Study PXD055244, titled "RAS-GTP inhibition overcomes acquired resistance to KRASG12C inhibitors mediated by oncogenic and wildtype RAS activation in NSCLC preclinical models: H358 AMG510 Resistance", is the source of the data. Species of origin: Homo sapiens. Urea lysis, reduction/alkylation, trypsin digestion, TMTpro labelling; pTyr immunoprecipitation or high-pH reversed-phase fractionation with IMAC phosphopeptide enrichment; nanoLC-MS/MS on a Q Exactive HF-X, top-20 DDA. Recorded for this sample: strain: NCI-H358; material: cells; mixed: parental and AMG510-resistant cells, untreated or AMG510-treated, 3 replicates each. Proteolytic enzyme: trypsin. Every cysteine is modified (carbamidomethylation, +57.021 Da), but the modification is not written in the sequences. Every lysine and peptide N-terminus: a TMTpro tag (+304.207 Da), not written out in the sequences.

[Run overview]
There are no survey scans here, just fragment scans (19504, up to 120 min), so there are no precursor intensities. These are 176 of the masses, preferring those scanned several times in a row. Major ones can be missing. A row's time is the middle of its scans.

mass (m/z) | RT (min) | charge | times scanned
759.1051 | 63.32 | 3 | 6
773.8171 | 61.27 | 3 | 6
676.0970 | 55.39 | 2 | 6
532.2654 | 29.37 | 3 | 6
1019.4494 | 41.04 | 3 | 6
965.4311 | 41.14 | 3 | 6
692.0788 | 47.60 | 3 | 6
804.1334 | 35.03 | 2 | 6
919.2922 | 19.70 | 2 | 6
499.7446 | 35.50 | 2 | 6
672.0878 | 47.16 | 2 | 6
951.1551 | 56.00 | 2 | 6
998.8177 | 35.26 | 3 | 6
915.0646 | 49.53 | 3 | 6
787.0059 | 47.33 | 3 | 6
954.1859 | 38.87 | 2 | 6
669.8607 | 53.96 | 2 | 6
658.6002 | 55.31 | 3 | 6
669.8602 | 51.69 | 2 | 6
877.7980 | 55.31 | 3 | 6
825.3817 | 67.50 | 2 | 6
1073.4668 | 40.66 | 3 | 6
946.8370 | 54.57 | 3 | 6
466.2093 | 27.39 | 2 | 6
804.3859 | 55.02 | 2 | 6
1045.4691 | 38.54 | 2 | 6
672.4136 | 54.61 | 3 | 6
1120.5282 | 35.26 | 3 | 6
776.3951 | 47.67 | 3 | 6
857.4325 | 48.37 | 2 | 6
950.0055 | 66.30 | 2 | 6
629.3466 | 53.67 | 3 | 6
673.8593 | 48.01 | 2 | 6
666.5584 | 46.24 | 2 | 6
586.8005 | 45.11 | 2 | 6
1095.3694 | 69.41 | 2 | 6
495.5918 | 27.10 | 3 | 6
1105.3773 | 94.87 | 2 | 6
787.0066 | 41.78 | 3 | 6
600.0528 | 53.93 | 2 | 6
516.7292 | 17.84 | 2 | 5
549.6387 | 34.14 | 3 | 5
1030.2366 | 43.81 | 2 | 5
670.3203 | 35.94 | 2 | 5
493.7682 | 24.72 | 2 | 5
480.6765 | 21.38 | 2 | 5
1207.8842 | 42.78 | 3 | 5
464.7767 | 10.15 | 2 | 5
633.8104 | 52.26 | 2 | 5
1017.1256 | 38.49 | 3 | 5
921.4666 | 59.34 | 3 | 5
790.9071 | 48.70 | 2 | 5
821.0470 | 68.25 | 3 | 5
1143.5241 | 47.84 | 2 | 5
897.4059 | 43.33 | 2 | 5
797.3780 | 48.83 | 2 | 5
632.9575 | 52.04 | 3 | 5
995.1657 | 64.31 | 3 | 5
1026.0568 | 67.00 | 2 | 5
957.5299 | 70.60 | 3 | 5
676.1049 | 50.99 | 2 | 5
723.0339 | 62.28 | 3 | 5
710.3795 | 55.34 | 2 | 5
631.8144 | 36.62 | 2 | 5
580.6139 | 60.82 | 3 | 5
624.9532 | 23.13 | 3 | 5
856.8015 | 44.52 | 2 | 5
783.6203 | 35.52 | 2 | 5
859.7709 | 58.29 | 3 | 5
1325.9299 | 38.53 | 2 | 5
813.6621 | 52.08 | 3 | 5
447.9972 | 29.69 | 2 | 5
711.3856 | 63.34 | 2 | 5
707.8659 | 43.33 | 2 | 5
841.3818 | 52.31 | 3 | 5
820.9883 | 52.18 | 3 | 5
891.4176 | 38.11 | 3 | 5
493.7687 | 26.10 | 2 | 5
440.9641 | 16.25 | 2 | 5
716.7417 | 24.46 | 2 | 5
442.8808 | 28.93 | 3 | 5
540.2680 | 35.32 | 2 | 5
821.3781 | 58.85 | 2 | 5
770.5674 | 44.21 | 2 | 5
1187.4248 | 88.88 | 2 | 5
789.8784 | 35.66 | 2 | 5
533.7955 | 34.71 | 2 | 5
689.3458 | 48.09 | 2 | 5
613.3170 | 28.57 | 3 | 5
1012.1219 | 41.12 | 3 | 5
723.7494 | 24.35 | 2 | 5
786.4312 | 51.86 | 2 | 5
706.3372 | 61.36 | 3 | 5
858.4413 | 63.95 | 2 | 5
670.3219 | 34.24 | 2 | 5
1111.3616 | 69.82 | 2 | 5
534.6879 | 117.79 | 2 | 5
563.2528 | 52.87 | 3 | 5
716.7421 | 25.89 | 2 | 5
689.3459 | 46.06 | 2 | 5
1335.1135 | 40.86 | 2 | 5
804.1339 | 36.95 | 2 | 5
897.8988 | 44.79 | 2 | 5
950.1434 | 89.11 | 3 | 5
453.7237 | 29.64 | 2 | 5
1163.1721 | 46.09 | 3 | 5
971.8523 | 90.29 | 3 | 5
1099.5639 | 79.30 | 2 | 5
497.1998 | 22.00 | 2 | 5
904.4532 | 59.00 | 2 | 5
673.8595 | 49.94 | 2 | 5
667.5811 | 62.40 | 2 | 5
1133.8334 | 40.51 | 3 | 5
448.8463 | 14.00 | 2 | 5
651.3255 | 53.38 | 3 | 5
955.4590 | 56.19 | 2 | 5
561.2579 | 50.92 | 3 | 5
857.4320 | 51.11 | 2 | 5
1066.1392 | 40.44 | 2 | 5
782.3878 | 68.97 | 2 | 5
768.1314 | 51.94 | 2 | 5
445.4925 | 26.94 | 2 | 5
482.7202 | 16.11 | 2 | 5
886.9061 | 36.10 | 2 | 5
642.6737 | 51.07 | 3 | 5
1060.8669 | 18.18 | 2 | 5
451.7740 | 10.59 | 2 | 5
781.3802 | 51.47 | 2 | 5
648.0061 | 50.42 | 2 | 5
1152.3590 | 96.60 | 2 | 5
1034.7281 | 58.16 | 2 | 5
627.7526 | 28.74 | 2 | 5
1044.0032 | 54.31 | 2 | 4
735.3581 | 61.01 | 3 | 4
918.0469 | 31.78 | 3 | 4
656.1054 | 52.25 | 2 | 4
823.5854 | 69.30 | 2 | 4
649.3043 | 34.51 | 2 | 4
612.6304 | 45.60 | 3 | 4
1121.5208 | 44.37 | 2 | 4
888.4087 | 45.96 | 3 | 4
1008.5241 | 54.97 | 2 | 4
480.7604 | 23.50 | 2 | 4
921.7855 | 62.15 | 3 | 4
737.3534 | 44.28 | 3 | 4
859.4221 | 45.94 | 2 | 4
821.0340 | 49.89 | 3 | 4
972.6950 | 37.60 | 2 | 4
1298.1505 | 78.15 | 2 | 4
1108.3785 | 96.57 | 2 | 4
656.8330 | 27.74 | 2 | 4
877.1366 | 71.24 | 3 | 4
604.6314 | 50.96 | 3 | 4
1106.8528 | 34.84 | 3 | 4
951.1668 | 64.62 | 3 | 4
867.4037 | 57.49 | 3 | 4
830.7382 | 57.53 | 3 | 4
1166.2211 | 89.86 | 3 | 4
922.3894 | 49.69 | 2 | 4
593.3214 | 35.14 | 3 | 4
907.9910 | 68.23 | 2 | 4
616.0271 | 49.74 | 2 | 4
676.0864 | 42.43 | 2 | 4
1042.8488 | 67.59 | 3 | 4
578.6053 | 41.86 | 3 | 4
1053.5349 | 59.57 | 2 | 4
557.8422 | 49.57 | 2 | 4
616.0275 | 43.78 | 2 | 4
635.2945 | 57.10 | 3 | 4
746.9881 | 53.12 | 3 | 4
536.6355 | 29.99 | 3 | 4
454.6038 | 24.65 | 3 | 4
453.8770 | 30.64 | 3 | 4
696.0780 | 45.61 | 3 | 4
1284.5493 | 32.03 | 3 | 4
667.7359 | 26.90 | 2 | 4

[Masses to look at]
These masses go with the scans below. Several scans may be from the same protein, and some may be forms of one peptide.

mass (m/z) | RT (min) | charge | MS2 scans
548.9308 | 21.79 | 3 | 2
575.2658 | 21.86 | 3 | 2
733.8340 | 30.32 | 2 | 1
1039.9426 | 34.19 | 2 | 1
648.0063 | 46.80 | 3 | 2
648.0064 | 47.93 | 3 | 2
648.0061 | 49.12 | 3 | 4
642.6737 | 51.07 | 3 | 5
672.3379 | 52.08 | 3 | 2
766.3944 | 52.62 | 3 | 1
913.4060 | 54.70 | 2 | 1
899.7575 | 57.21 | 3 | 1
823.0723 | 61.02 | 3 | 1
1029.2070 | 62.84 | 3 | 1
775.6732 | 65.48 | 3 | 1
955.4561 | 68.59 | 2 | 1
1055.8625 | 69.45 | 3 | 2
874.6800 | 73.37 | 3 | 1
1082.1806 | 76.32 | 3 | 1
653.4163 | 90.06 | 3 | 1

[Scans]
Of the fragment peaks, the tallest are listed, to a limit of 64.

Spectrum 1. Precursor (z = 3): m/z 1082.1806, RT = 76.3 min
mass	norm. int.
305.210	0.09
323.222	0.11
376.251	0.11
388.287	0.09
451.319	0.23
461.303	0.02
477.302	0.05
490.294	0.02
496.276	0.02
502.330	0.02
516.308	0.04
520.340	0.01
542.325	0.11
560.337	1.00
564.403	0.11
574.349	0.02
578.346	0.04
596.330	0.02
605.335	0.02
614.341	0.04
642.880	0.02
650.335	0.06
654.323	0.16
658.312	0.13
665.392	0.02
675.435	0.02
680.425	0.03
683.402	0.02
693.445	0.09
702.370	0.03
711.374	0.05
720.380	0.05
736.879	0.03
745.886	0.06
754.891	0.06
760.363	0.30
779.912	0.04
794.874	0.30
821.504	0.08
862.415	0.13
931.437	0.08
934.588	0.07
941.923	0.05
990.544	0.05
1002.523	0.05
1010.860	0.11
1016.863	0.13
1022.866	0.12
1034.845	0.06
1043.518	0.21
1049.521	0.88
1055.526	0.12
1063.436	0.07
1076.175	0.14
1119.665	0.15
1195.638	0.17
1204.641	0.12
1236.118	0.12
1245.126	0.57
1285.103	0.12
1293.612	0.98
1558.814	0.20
Suggested sequence: ATT[+79.9663]PPNQGRPDS[+79.9663]PVY[+79.9663]ANLQELK
Match probability: 0.95
Alternatives: none in contention
Source protein: Rho GTPase-activating protein 12 (ARHGAP12, Q8IWW6)
Peaks accounted for: b1+ at 376.25, y1+ at 451.32, b2+ at 477.30, y6-NH3++ at 516.31, y7++ at 560.34, y2+ at 564.40, b9-H3PO4++ at 605.34, int. PPNQGR at 650.34, b9++ at 654.32, b3+ at 658.31, y3-H2O+ at 675.44, y3+ at 693.45, b11-H3PO4++ at 711.37, b11++ at 760.36, y10++ at 779.91, b12-H3PO4++ at 794.87, y4+ at 821.50, y5+ at 934.59, b14++ at 941.92, p-H3PO4+++ at 1049.52, b15++ at 1063.44, p-H2O+++ at 1076.18, y7+ at 1119.67, y19-H3PO4++ at 1245.13, y19-H2O++ at 1285.10, y10+ at 1558.81

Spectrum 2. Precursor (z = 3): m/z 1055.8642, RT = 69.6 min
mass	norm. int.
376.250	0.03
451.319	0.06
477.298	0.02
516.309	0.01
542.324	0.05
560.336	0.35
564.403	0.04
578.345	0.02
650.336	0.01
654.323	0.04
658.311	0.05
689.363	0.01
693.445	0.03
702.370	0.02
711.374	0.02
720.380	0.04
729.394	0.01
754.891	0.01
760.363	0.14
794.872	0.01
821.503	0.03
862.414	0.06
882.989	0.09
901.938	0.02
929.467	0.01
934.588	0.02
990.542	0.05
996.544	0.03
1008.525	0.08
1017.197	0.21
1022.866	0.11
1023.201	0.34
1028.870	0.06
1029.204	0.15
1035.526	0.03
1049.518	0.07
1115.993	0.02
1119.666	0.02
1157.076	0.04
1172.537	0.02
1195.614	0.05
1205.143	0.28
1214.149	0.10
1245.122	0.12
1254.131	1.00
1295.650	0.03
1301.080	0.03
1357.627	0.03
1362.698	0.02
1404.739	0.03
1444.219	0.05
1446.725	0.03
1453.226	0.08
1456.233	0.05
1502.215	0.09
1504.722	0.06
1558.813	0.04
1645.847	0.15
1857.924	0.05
Suggested sequence: ATT[+79.9663]PPNQGRPDSPVY[+79.9663]ANLQELK picked at isotope +1
Match probability: 0.99
Alternatives: none in contention
Source protein: Rho GTPase-activating protein 12 (ARHGAP12, Q8IWW6)
Peaks accounted for: b1+ at 376.25, y1+ at 451.32, b2+ at 477.30, y6-NH3++ at 516.31, y7++ at 560.34, y2+ at 564.40, int. PPNQGR at 650.34, b9++ at 654.32, b3+ at 658.31, y3+ at 693.45, b11-H3PO4++ at 711.37, b12-H3PO4++ at 754.89, b11++ at 760.36, b12-H2O++ at 794.87, y4+ at 821.50, b14++ at 901.94, y13++ at 929.47, y5+ at 934.59, b7-H3PO4+ at 996.54, p-H3PO4+++ at 1022.87, p-H3PO4+++ iso1 at 1023.20, p-H2O+++ at 1049.52, b17++ at 1115.99, y7+ at 1119.67, y17++ at 1157.08, b18++ at 1172.54, y19-H2O++ at 1245.12, y19++ at 1254.13, y20-H3PO4++ at 1295.65, b20++ at 1301.08, b21++ at 1357.63, y8+ at 1362.70, y10+ at 1558.81, y11+ at 1645.85, y13+ at 1857.92

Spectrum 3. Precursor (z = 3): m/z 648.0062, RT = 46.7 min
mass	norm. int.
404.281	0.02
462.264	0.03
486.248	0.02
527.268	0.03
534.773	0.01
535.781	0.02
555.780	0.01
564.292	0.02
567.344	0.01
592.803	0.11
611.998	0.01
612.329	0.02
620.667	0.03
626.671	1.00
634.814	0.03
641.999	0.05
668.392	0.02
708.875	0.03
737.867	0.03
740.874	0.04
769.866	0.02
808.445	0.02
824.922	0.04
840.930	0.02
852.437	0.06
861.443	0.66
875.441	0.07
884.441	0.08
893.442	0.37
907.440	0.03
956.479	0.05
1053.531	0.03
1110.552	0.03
Suggested sequence: VYTM[+15.9949]GPPREELSSR
Match probability: 0.99
Alternatives: none in contention
Peaks accounted for: b1+ at 404.28, y4+ at 462.26, y9-NH3++ at 527.27, y9++ at 535.78, y10-NH3++ at 555.78, y10++ at 564.29, b2+ at 567.34, p-CH4SO+++ at 626.67, p-H2O+++ at 642.00, b3+ at 668.39, y13-CH4SO++ at 737.87, b10++ at 740.87, y13++ at 769.87, b5-CH4SO+ at 808.45, b12++ at 840.93, b13-H2O++ at 875.44, b13++ at 884.44, y8-NH3+ at 956.48, y9-NH3+ at 1053.53, y10-NH3+ at 1110.55

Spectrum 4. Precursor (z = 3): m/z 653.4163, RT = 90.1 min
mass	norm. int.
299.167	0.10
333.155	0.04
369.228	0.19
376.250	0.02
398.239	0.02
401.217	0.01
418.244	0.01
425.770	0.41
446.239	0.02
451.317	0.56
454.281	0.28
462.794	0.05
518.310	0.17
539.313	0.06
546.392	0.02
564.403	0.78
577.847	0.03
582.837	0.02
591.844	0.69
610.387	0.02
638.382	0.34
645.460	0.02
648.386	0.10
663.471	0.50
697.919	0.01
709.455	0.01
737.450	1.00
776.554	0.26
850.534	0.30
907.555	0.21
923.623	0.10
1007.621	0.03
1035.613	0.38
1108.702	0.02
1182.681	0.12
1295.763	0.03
Suggested sequence: AYVVLGQFLVLK
Match probability: 0.99
Alternatives: none in contention
Source protein: Barrier-to-autointegration factor (BANF1, O75531)
Peaks accounted for: int. GQF at 333.16, b1+ at 376.25, int. VLGQ at 398.24, int. LGQF at 446.24, y1+ at 451.32, b2+ at 539.31, y2-H2O+ at 546.39, y2+ at 564.40, a3+ at 610.39, b3+ at 638.38, y3-H2O+ at 645.46, y3+ at 663.47, a4+ at 709.46, b4+ at 737.45, y4+ at 776.55, b5+ at 850.53, b6+ at 907.56, y5+ at 923.62, a7+ at 1007.62, b7+ at 1035.61, y7+ at 1108.70, b8+ at 1182.68, b9+ at 1295.76

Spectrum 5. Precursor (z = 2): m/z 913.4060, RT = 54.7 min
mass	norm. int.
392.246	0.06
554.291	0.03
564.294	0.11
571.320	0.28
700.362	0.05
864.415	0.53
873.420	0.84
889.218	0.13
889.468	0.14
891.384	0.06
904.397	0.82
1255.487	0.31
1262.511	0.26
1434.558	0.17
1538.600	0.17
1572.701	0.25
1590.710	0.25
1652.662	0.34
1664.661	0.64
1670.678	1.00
Suggested sequence: SGDY[+79.9663]STMEGPELR
Match probability: 0.90
Alternatives: none in contention
Source protein: Rho GTPase-activating protein 39 (ARHGAP39, Q9C0H5)
Peaks accounted for: b1+ at 392.25, y5-NH3+ at 554.29, b3+ at 564.29, y5+ at 571.32, y6+ at 700.36, p-H3PO4++ at 864.42, p-H2O++ at 904.40, b8+ at 1255.49, y10+ at 1262.51, y12+ at 1434.56, b11+ at 1538.60

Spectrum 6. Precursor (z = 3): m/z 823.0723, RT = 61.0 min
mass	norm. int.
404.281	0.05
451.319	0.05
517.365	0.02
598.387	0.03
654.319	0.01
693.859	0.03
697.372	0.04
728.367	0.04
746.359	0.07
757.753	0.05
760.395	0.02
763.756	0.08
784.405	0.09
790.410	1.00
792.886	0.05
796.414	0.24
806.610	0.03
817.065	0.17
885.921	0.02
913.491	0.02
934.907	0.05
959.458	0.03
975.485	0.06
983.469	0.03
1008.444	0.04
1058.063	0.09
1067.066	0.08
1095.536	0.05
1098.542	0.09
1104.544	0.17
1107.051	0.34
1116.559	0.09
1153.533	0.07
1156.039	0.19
Suggested sequence: VIY[+79.9663]SQPSARS[+79.9663]EGEFK picked at isotope +1
Match probability: 0.95
Alternatives: none in contention
Source protein: Junctional adhesion molecule A (F11R, Q9Y624)
Peaks accounted for: b1+ at 404.28, y1+ at 451.32, b2+ at 517.37, y2+ at 598.39, y8++ at 654.32, b9++ at 693.86, y10-H3PO4++ at 697.37, b10-H3PO4++ at 728.37, y10++ at 746.36, b3+ at 760.40, b11-H3PO4++ at 792.89, p-NH3+++ at 817.07, b13-H3PO4++ at 885.92, y5+ at 913.49, b13++ at 934.91, b14-H3PO4++ at 959.46, b5+ at 975.49, b14++ at 1008.44

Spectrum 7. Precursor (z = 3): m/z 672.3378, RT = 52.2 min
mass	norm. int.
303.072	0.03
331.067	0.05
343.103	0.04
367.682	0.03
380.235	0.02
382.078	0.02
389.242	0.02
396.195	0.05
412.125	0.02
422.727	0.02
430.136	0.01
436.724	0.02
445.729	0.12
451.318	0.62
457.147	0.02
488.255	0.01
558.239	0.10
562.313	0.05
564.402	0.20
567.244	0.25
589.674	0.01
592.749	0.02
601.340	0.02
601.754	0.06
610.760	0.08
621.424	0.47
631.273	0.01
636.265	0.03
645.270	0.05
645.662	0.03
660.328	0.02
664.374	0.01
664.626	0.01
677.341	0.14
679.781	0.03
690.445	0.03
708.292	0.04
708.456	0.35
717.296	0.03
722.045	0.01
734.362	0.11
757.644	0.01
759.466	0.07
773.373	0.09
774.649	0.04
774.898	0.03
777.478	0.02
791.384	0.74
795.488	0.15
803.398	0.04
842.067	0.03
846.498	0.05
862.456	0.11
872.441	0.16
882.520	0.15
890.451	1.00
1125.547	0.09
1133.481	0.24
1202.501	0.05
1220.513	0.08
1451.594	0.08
Suggested sequence: QEDGGVY[+79.9663]SSSGLK
Match probability: 0.99
Alternatives: none in contention
Source protein: Tyrosine-protein kinase Fer (FER, P16591)
Peaks accounted for: int. Y[+79.9663]S-CO at 303.07, int. Y[+79.9663]S at 331.07, int. VY[+79.9663] at 343.10, y5-H2O++ at 389.24, int. VY[+79.9663]S-H2O at 412.13, int. VY[+79.9663]S at 430.14, y1+ at 451.32, int. GGVY[+79.9663] at 457.15, b2+ at 562.31, y2+ at 564.40, y3+ at 621.42, b3+ at 677.34, y4-H2O+ at 690.45, y4+ at 708.46, b4+ at 734.36, b5-H2O+ at 773.37, y5-H2O+ at 777.48, b5+ at 791.38, y5+ at 795.49, a6+ at 862.46, b6-H2O+ at 872.44, y6+ at 882.52, b6+ at 890.45, y7+ at 1125.55, b7+ at 1133.48, b8-H2O+ at 1202.50, b8+ at 1220.51, b11+ at 1451.59

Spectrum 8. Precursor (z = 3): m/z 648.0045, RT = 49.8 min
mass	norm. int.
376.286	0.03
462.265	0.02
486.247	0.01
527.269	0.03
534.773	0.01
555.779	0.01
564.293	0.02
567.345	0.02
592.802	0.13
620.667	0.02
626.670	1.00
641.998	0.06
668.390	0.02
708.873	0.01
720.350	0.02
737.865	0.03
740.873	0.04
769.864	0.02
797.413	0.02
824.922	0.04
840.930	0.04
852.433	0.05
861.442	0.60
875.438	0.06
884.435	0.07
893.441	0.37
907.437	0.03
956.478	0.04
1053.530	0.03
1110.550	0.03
The same precursor as scan 3, but 3 min later. Recurring here: scan 3's b2+, b3+, b10++, b12++, y4+, y10++ and y13++.
Suggested sequence: VYTM[+15.9949]GPPREELSSR
Match probability: 0.98
Alternatives: none in contention
Peaks accounted for: a1+ at 376.29, y4+ at 462.27, y9-NH3++ at 527.27, y10-NH3++ at 555.78, y10++ at 564.29, b2+ at 567.35, p-CH4SO+++ at 626.67, p-H2O+++ at 642.00, b3+ at 668.39, y6+ at 720.35, y13-CH4SO++ at 737.87, b10++ at 740.87, y13++ at 769.86, b11++ at 797.41, b12++ at 840.93, b13-H2O++ at 875.44, y8-NH3+ at 956.48, y9-NH3+ at 1053.53, y10-NH3+ at 1110.55

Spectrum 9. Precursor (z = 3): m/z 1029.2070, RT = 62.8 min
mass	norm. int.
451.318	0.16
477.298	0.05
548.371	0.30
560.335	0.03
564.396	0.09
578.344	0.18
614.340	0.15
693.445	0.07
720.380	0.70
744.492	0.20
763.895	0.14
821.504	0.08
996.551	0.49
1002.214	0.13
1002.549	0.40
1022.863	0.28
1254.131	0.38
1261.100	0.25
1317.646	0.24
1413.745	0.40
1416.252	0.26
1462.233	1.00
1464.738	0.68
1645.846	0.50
Suggested sequence: ATTPPNQGRPDSPVY[+79.9663]ANLQELK picked at isotope +1
Match probability: 0.90
Alternatives: none in contention
Source protein: Rho GTPase-activating protein 12 (ARHGAP12, Q8IWW6)
Peaks accounted for: y1+ at 451.32, b2+ at 477.30, y7++ at 560.34, y2+ at 564.40, b3+ at 578.34, b9++ at 614.34, y3+ at 693.45, b11++ at 720.38, b12++ at 763.90, y4+ at 821.50, p-H2O+++ at 1022.86, y19++ at 1254.13, b20++ at 1261.10, b21++ at 1317.65, y11+ at 1645.85

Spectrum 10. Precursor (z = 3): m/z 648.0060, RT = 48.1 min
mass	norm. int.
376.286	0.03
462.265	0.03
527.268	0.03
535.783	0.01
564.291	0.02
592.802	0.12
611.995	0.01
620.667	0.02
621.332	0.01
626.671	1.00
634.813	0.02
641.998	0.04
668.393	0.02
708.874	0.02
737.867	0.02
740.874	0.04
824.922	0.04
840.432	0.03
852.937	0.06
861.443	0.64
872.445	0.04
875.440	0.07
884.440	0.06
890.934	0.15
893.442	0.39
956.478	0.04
Same precursor as scan 3. The peaks in common include that scan's b3+, b10++, b13++, y4+, y9++ and y10++.
Suggested sequence: VYTM[+15.9949]GPPREELSSR
Match probability: 0.90
Alternatives: none in contention
Peaks accounted for: a1+ at 376.29, y4+ at 462.27, y9-NH3++ at 527.27, y9++ at 535.78, y10++ at 564.29, p-CH4SO+++ at 626.67, p-H2O+++ at 642.00, b3+ at 668.39, b10++ at 740.87, b5+ at 872.45, b13-H2O++ at 875.44, b13++ at 884.44, y8-NH3+ at 956.48

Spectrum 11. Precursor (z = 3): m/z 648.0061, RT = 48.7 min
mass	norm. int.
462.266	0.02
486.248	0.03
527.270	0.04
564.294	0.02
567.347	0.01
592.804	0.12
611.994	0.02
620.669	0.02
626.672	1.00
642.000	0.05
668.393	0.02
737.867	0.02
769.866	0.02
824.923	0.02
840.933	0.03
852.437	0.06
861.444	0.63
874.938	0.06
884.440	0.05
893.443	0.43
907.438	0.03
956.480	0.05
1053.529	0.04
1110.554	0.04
The same precursor as scan 10. Recurring here: scan 10's b3+, b13++, y4+ and y10++.
Suggested sequence: VYTM[+15.9949]GPPREELSSR
Match probability: 0.90
Alternatives: none in contention
Peaks accounted for: y4+ at 462.27, y9-NH3++ at 527.27, y10++ at 564.29, b2+ at 567.35, p-CH4SO+++ at 626.67, p-H2O+++ at 642.00, b3+ at 668.39, y13-CH4SO++ at 737.87, y13++ at 769.87, b12++ at 840.93, b13++ at 884.44, y8-NH3+ at 956.48, y9-NH3+ at 1053.53, y10-NH3+ at 1110.55

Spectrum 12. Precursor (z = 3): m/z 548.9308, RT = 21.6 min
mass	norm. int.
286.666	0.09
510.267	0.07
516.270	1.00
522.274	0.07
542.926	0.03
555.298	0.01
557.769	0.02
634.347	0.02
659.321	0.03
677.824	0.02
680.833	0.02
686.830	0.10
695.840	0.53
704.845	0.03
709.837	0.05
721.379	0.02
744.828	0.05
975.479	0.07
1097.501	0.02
Suggested sequence: QGSGSGQS[+79.9663]PSRGR
Match probability: 0.90
Alternatives: none in contention
Source protein: Hornerin (HRNR, Q86YZ3), a common contaminant
Peaks accounted for: y5++ at 286.67, p-H3PO4+++ at 516.27, p-H2O+++ at 542.93, y5-NH3+ at 555.30, y12-H3PO4++ at 557.77, b4+ at 634.35, b5+ at 721.38, b8-H3PO4+ at 975.48

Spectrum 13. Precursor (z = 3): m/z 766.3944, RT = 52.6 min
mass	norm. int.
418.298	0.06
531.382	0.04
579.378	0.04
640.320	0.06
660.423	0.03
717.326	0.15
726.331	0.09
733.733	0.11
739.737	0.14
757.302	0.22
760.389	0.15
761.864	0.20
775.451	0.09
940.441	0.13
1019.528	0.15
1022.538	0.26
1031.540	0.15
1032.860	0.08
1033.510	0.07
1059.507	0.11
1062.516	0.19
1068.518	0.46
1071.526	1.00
Suggested sequence: LIEDNEY[+79.9663]TAREGAK
Match probability: 0.85
Alternatives: none in contention
Source protein: Tyrosine-protein kinase Lck (LCK, P06239)
Peaks accounted for: b1+ at 418.30, b2+ at 531.38, y3+ at 579.38, y8++ at 640.32, b3+ at 660.42, p-H3PO4+++ at 733.73, p-H2O+++ at 760.39, y10++ at 761.86, b4+ at 775.45, y13++ at 940.44

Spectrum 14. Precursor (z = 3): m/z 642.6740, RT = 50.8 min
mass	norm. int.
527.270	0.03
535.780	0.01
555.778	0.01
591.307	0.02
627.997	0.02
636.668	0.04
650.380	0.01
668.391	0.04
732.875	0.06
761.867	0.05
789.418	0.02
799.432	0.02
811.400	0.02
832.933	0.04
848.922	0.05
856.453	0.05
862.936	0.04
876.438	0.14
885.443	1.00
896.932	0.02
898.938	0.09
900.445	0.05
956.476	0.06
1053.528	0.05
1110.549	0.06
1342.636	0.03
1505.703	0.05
Compared with scan 8, this peptide measures about 15.99 Da lighter. Shared peaks include scan 8's b3+. Moved by the same mass, divided by the ion's charge: scan 8's b10++ to 732.88, b11++ to 789.42, b12++ to 832.93, y13++ to 761.87.
Suggested sequence: VYTMGPPREELSSR
Match probability: 0.99
Alternatives: none in contention
Peaks accounted for: y9-NH3++ at 527.27, y9++ at 535.78, y10-NH3++ at 555.78, y5+ at 591.31, p-H2O+++ at 636.67, b3-H2O+ at 650.38, b3+ at 668.39, b10++ at 732.88, y13++ at 761.87, b11++ at 789.42, b4+ at 799.43, b12++ at 832.93, b5+ at 856.45, y8-NH3+ at 956.48, y9-NH3+ at 1053.53, y10-NH3+ at 1110.55, y12-NH3+ at 1342.64, y13-NH3+ at 1505.70

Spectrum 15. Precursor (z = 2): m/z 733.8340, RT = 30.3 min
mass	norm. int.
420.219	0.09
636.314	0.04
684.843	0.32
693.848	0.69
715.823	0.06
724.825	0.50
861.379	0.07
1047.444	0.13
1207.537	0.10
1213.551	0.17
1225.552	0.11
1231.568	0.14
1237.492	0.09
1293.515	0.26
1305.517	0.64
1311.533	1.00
Suggested sequence: Y[+79.9663]GQGAGEGSTR
Match probability: 0.60
Alternatives: none in contention
Source protein: 182 kDa tankyrase-1-binding protein (TNKS1BP1, Q9C0C2), if the peptide is right
Peaks accounted for: y4+ at 420.22, p-H3PO4++ at 684.84, p-H2O++ at 724.83, b5+ at 861.38, b7+ at 1047.44

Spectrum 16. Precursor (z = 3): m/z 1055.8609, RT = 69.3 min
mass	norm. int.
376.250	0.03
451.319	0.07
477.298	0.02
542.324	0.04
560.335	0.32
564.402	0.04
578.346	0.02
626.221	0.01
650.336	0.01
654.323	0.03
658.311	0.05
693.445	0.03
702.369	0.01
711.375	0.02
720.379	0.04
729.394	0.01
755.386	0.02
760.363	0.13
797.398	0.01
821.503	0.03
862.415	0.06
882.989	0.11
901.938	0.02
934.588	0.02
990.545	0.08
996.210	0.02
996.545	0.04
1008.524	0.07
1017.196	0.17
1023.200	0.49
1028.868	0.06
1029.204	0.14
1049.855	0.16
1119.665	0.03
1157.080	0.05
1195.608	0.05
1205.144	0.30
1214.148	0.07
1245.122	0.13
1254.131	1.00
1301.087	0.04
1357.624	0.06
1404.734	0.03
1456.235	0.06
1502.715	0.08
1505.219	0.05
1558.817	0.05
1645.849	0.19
Suggested sequence: ATT[+79.9663]PPNQGRPDSPVY[+79.9663]ANLQELK picked at isotope +1
Match probability: 0.98
Alternatives: none in contention
Source protein: Rho GTPase-activating protein 12 (ARHGAP12, Q8IWW6)
Peaks accounted for: b1+ at 376.25, y1+ at 451.32, b2+ at 477.30, y7++ at 560.34, y2+ at 564.40, int. PPNQGR at 650.34, b9++ at 654.32, b3+ at 658.31, y3+ at 693.45, b11-H3PO4++ at 711.38, b11++ at 760.36, y4+ at 821.50, b14++ at 901.94, y5+ at 934.59, b7-H3PO4+ at 996.55, p-NH3+++ at 1049.86, y7+ at 1119.67, y17++ at 1157.08, y19-H2O++ at 1245.12, y19++ at 1254.13, b20++ at 1301.09, b21++ at 1357.62, y10+ at 1558.82, y11+ at 1645.85

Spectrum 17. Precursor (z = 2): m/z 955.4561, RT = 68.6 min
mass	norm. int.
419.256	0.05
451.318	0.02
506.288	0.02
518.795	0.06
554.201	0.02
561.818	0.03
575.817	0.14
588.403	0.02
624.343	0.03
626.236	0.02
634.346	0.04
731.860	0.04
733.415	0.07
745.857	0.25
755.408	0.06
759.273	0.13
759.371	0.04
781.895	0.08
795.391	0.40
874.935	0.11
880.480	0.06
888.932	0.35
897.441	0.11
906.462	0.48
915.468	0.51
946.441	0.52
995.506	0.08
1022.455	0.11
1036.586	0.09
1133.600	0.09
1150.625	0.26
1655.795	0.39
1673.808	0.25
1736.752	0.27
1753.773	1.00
Suggested sequence: NSQVFRNPY[+79.9663]VWD picked at isotope +1
Match probability: 0.99
Alternatives: none in contention
Source protein: G-protein coupled receptor family C group 5 member C (GPRC5C, Q9NQ84)
Peaks accounted for: b1+ at 419.26, b2+ at 506.29, b6++ at 518.80, int. NPY[+79.9663]V at 554.20, b7++ at 575.82, b8++ at 624.34, int. PY[+79.9663]VW at 626.24, b3+ at 634.35, b4+ at 733.42, b9++ at 745.86, y5+ at 759.27, b10++ at 795.39, b5+ at 880.48, p-NH3++ at 946.44, b6+ at 1036.59, b7-NH3+ at 1133.60, b7+ at 1150.63

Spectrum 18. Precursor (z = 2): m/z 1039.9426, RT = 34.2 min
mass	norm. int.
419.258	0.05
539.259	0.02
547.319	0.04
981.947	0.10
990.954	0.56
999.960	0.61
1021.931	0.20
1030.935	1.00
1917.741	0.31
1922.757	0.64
Suggested sequence: NQGGY[+79.9663]GGSSSSSSYGSGR
Match probability: 0.35
Alternatives: none in contention
Source protein: Heterogeneous nuclear ribonucleoprotein A1 (HNRNPA1, P09651) (or a close relative), if the peptide is right
Peaks accounted for: b1+ at 419.26, y5+ at 539.26, b2+ at 547.32, p-H3PO4++ at 990.95, p-H2O++ at 1030.94

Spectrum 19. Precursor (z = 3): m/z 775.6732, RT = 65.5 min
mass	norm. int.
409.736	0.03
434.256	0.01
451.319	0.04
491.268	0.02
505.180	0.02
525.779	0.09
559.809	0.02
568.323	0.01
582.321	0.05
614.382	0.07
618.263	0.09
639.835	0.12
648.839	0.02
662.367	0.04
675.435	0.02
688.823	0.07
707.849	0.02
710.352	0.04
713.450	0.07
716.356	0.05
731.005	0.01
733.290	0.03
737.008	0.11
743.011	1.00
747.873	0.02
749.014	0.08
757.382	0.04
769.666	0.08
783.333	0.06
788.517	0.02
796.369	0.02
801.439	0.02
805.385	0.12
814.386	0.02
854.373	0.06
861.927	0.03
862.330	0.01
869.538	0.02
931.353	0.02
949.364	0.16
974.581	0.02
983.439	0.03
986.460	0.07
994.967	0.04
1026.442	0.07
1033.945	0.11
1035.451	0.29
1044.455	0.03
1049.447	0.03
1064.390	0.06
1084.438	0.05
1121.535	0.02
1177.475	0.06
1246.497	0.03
Suggested sequence: ELDRYS[+79.9663]LDSEDLY[+79.9663]SR
Match probability: 0.99
Alternatives: none in contention
Source protein: SH3 and multiple ankyrin repeat domains protein 2 (SHANK2, Q9UPX8)
Peaks accounted for: b4++ at 409.74, b1+ at 434.26, b5++ at 491.27, y3+ at 505.18, b6-H3PO4++ at 525.78, b7-H3PO4++ at 582.32, y4+ at 618.26, b8-H3PO4++ at 639.84, b3+ at 662.37, b8++ at 688.82, y5+ at 733.29, p-H3PO4+++ at 743.01, b10-H3PO4++ at 747.87, p-H2O+++ at 769.67, y12-H3PO4++ at 783.33, b4-NH3+ at 801.44, b11-H3PO4++ at 805.39, b11++ at 854.37, b12-H3PO4++ at 861.93, y6+ at 862.33, y7-H2O+ at 931.35, y7+ at 949.36, b13-H3PO4++ at 983.44, y8+ at 1064.39, y9+ at 1177.48, y10-H3PO4+ at 1246.50

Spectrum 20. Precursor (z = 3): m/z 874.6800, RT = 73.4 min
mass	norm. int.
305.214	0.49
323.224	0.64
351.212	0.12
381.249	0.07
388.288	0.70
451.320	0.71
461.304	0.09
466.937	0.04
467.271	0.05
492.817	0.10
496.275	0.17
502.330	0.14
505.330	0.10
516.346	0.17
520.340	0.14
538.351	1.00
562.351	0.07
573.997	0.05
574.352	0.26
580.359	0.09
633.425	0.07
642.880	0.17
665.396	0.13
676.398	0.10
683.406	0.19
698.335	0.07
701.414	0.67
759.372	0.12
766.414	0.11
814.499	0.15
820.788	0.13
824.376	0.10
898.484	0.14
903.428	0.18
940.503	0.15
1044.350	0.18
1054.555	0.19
Suggested sequence: no confident match

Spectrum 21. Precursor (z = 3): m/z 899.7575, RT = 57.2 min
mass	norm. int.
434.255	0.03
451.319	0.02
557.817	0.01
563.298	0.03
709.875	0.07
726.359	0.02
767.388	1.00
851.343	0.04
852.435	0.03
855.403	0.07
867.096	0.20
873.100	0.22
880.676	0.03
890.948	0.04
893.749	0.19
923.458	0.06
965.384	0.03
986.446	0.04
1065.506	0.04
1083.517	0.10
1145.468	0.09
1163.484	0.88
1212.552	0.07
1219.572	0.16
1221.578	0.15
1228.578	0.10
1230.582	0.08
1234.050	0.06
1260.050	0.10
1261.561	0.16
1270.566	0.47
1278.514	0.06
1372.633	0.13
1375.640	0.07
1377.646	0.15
Suggested sequence: EEYEMKDPTNGYY[+79.9663]NVR picked at isotope +1
Match probability: 0.55
Alternatives: EEYEMKDPTNGY[+79.9663]YNVR picked at isotope +1 (0.45)
Source protein: Kin of IRRE-like protein 1 (KIRREL1, Q96J84)
Fragments explained for the first candidate: b1+ at 434.26, b2+ at 563.30, b6++ at 709.88, b3+ at 726.36, b7++ at 767.39, y6+ at 851.34, b4+ at 855.40, p-NH3+++ at 893.75, b10++ at 923.46, y7+ at 965.38, b5+ at 986.45, y9-H2O+ at 1145.47, y9+ at 1163.48, b15++ at 1261.56, y10+ at 1278.51

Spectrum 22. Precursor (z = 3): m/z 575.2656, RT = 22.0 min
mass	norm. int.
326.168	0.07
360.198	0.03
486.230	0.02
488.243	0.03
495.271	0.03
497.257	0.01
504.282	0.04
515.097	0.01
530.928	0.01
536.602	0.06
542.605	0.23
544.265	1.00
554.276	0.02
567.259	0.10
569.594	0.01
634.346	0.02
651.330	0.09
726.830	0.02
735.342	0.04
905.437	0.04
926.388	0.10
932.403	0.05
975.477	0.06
Suggested sequence: QGSGSGQS[+79.9663]PGHGQR
Match probability: 0.80
Alternatives: QGSGS[+79.9663]GQSPGHGQR (0.10)
Source protein: Hornerin (HRNR, Q86YZ3), a common contaminant
Fragments explained for the first candidate: y6++ at 326.17, y3+ at 360.20, y4+ at 497.26, p-H3PO4+++ at 542.61, y5+ at 554.28, p-NH3+++ at 569.59, b4+ at 634.35, y6+ at 651.33, y9-H3PO4+ at 905.44, b8-H3PO4+ at 975.48

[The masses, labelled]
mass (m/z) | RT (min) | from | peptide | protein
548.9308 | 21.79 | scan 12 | QGSGSGQS[+79.9663]PSRGR | HRNR, a contaminant
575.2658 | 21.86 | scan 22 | QGSGSGQS[+79.9663]PGHGQR (site uncertain) | HRNR, a contaminant
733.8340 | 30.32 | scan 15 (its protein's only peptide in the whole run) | Y[+79.9663]GQGAGEGSTR (uncertain) | TNKS1BP1, if the peptide is right (rests on one peptide)
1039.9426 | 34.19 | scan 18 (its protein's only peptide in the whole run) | NQGGY[+79.9663]GGSSSSSSYGSGR (only a guess) | HNRNPA1 (or a close relative), if the peptide is right (rests on one peptide)
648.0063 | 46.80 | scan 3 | VYTM[+15.9949]GPPREELSSR | -
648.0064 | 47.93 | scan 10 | VYTM[+15.9949]GPPREELSSR | -
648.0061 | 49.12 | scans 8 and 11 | VYTM[+15.9949]GPPREELSSR | -
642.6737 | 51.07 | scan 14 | VYTMGPPREELSSR | -
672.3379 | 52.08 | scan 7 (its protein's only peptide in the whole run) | QEDGGVY[+79.9663]SSSGLK | FER (rests on one peptide)
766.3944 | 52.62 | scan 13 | LIEDNEY[+79.9663]TAREGAK | LCK
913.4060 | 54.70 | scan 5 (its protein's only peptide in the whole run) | SGDY[+79.9663]STMEGPELR | ARHGAP39 (rests on one peptide)
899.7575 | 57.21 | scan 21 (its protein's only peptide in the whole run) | EEYEMKDPTNGYY[+79.9663]NVR picked at isotope +1 (site uncertain) | KIRREL1 (rests on one peptide)
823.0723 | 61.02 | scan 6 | VIY[+79.9663]SQPSARS[+79.9663]EGEFK picked at isotope +1 | F11R
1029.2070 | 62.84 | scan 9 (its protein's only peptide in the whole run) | ATTPPNQGRPDSPVY[+79.9663]ANLQELK picked at isotope +1 | ARHGAP12 (rests on one peptide)
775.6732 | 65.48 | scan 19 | ELDRYS[+79.9663]LDSEDLY[+79.9663]SR | SHANK2
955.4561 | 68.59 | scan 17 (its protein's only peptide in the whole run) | NSQVFRNPY[+79.9663]VWD picked at isotope +1 | GPRC5C (rests on one peptide)
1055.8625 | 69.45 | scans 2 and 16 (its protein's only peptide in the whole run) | ATT[+79.9663]PPNQGRPDSPVY[+79.9663]ANLQELK picked at isotope +1 | ARHGAP12 (rests on one peptide)
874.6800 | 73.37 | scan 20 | unknown | -
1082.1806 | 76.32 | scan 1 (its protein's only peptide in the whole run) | ATT[+79.9663]PPNQGRPDS[+79.9663]PVY[+79.9663]ANLQELK | ARHGAP12 (rests on one peptide)
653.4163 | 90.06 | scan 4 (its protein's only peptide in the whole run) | AYVVLGQFLVLK | BANF1 (rests on one peptide)

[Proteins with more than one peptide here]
- Scans 12 and 22: 2 peptides of Hornerin (HRNR, Q86YZ3), a common contaminant. These scans cover residues 652-664 and 1118-1131 of its 2850 residues.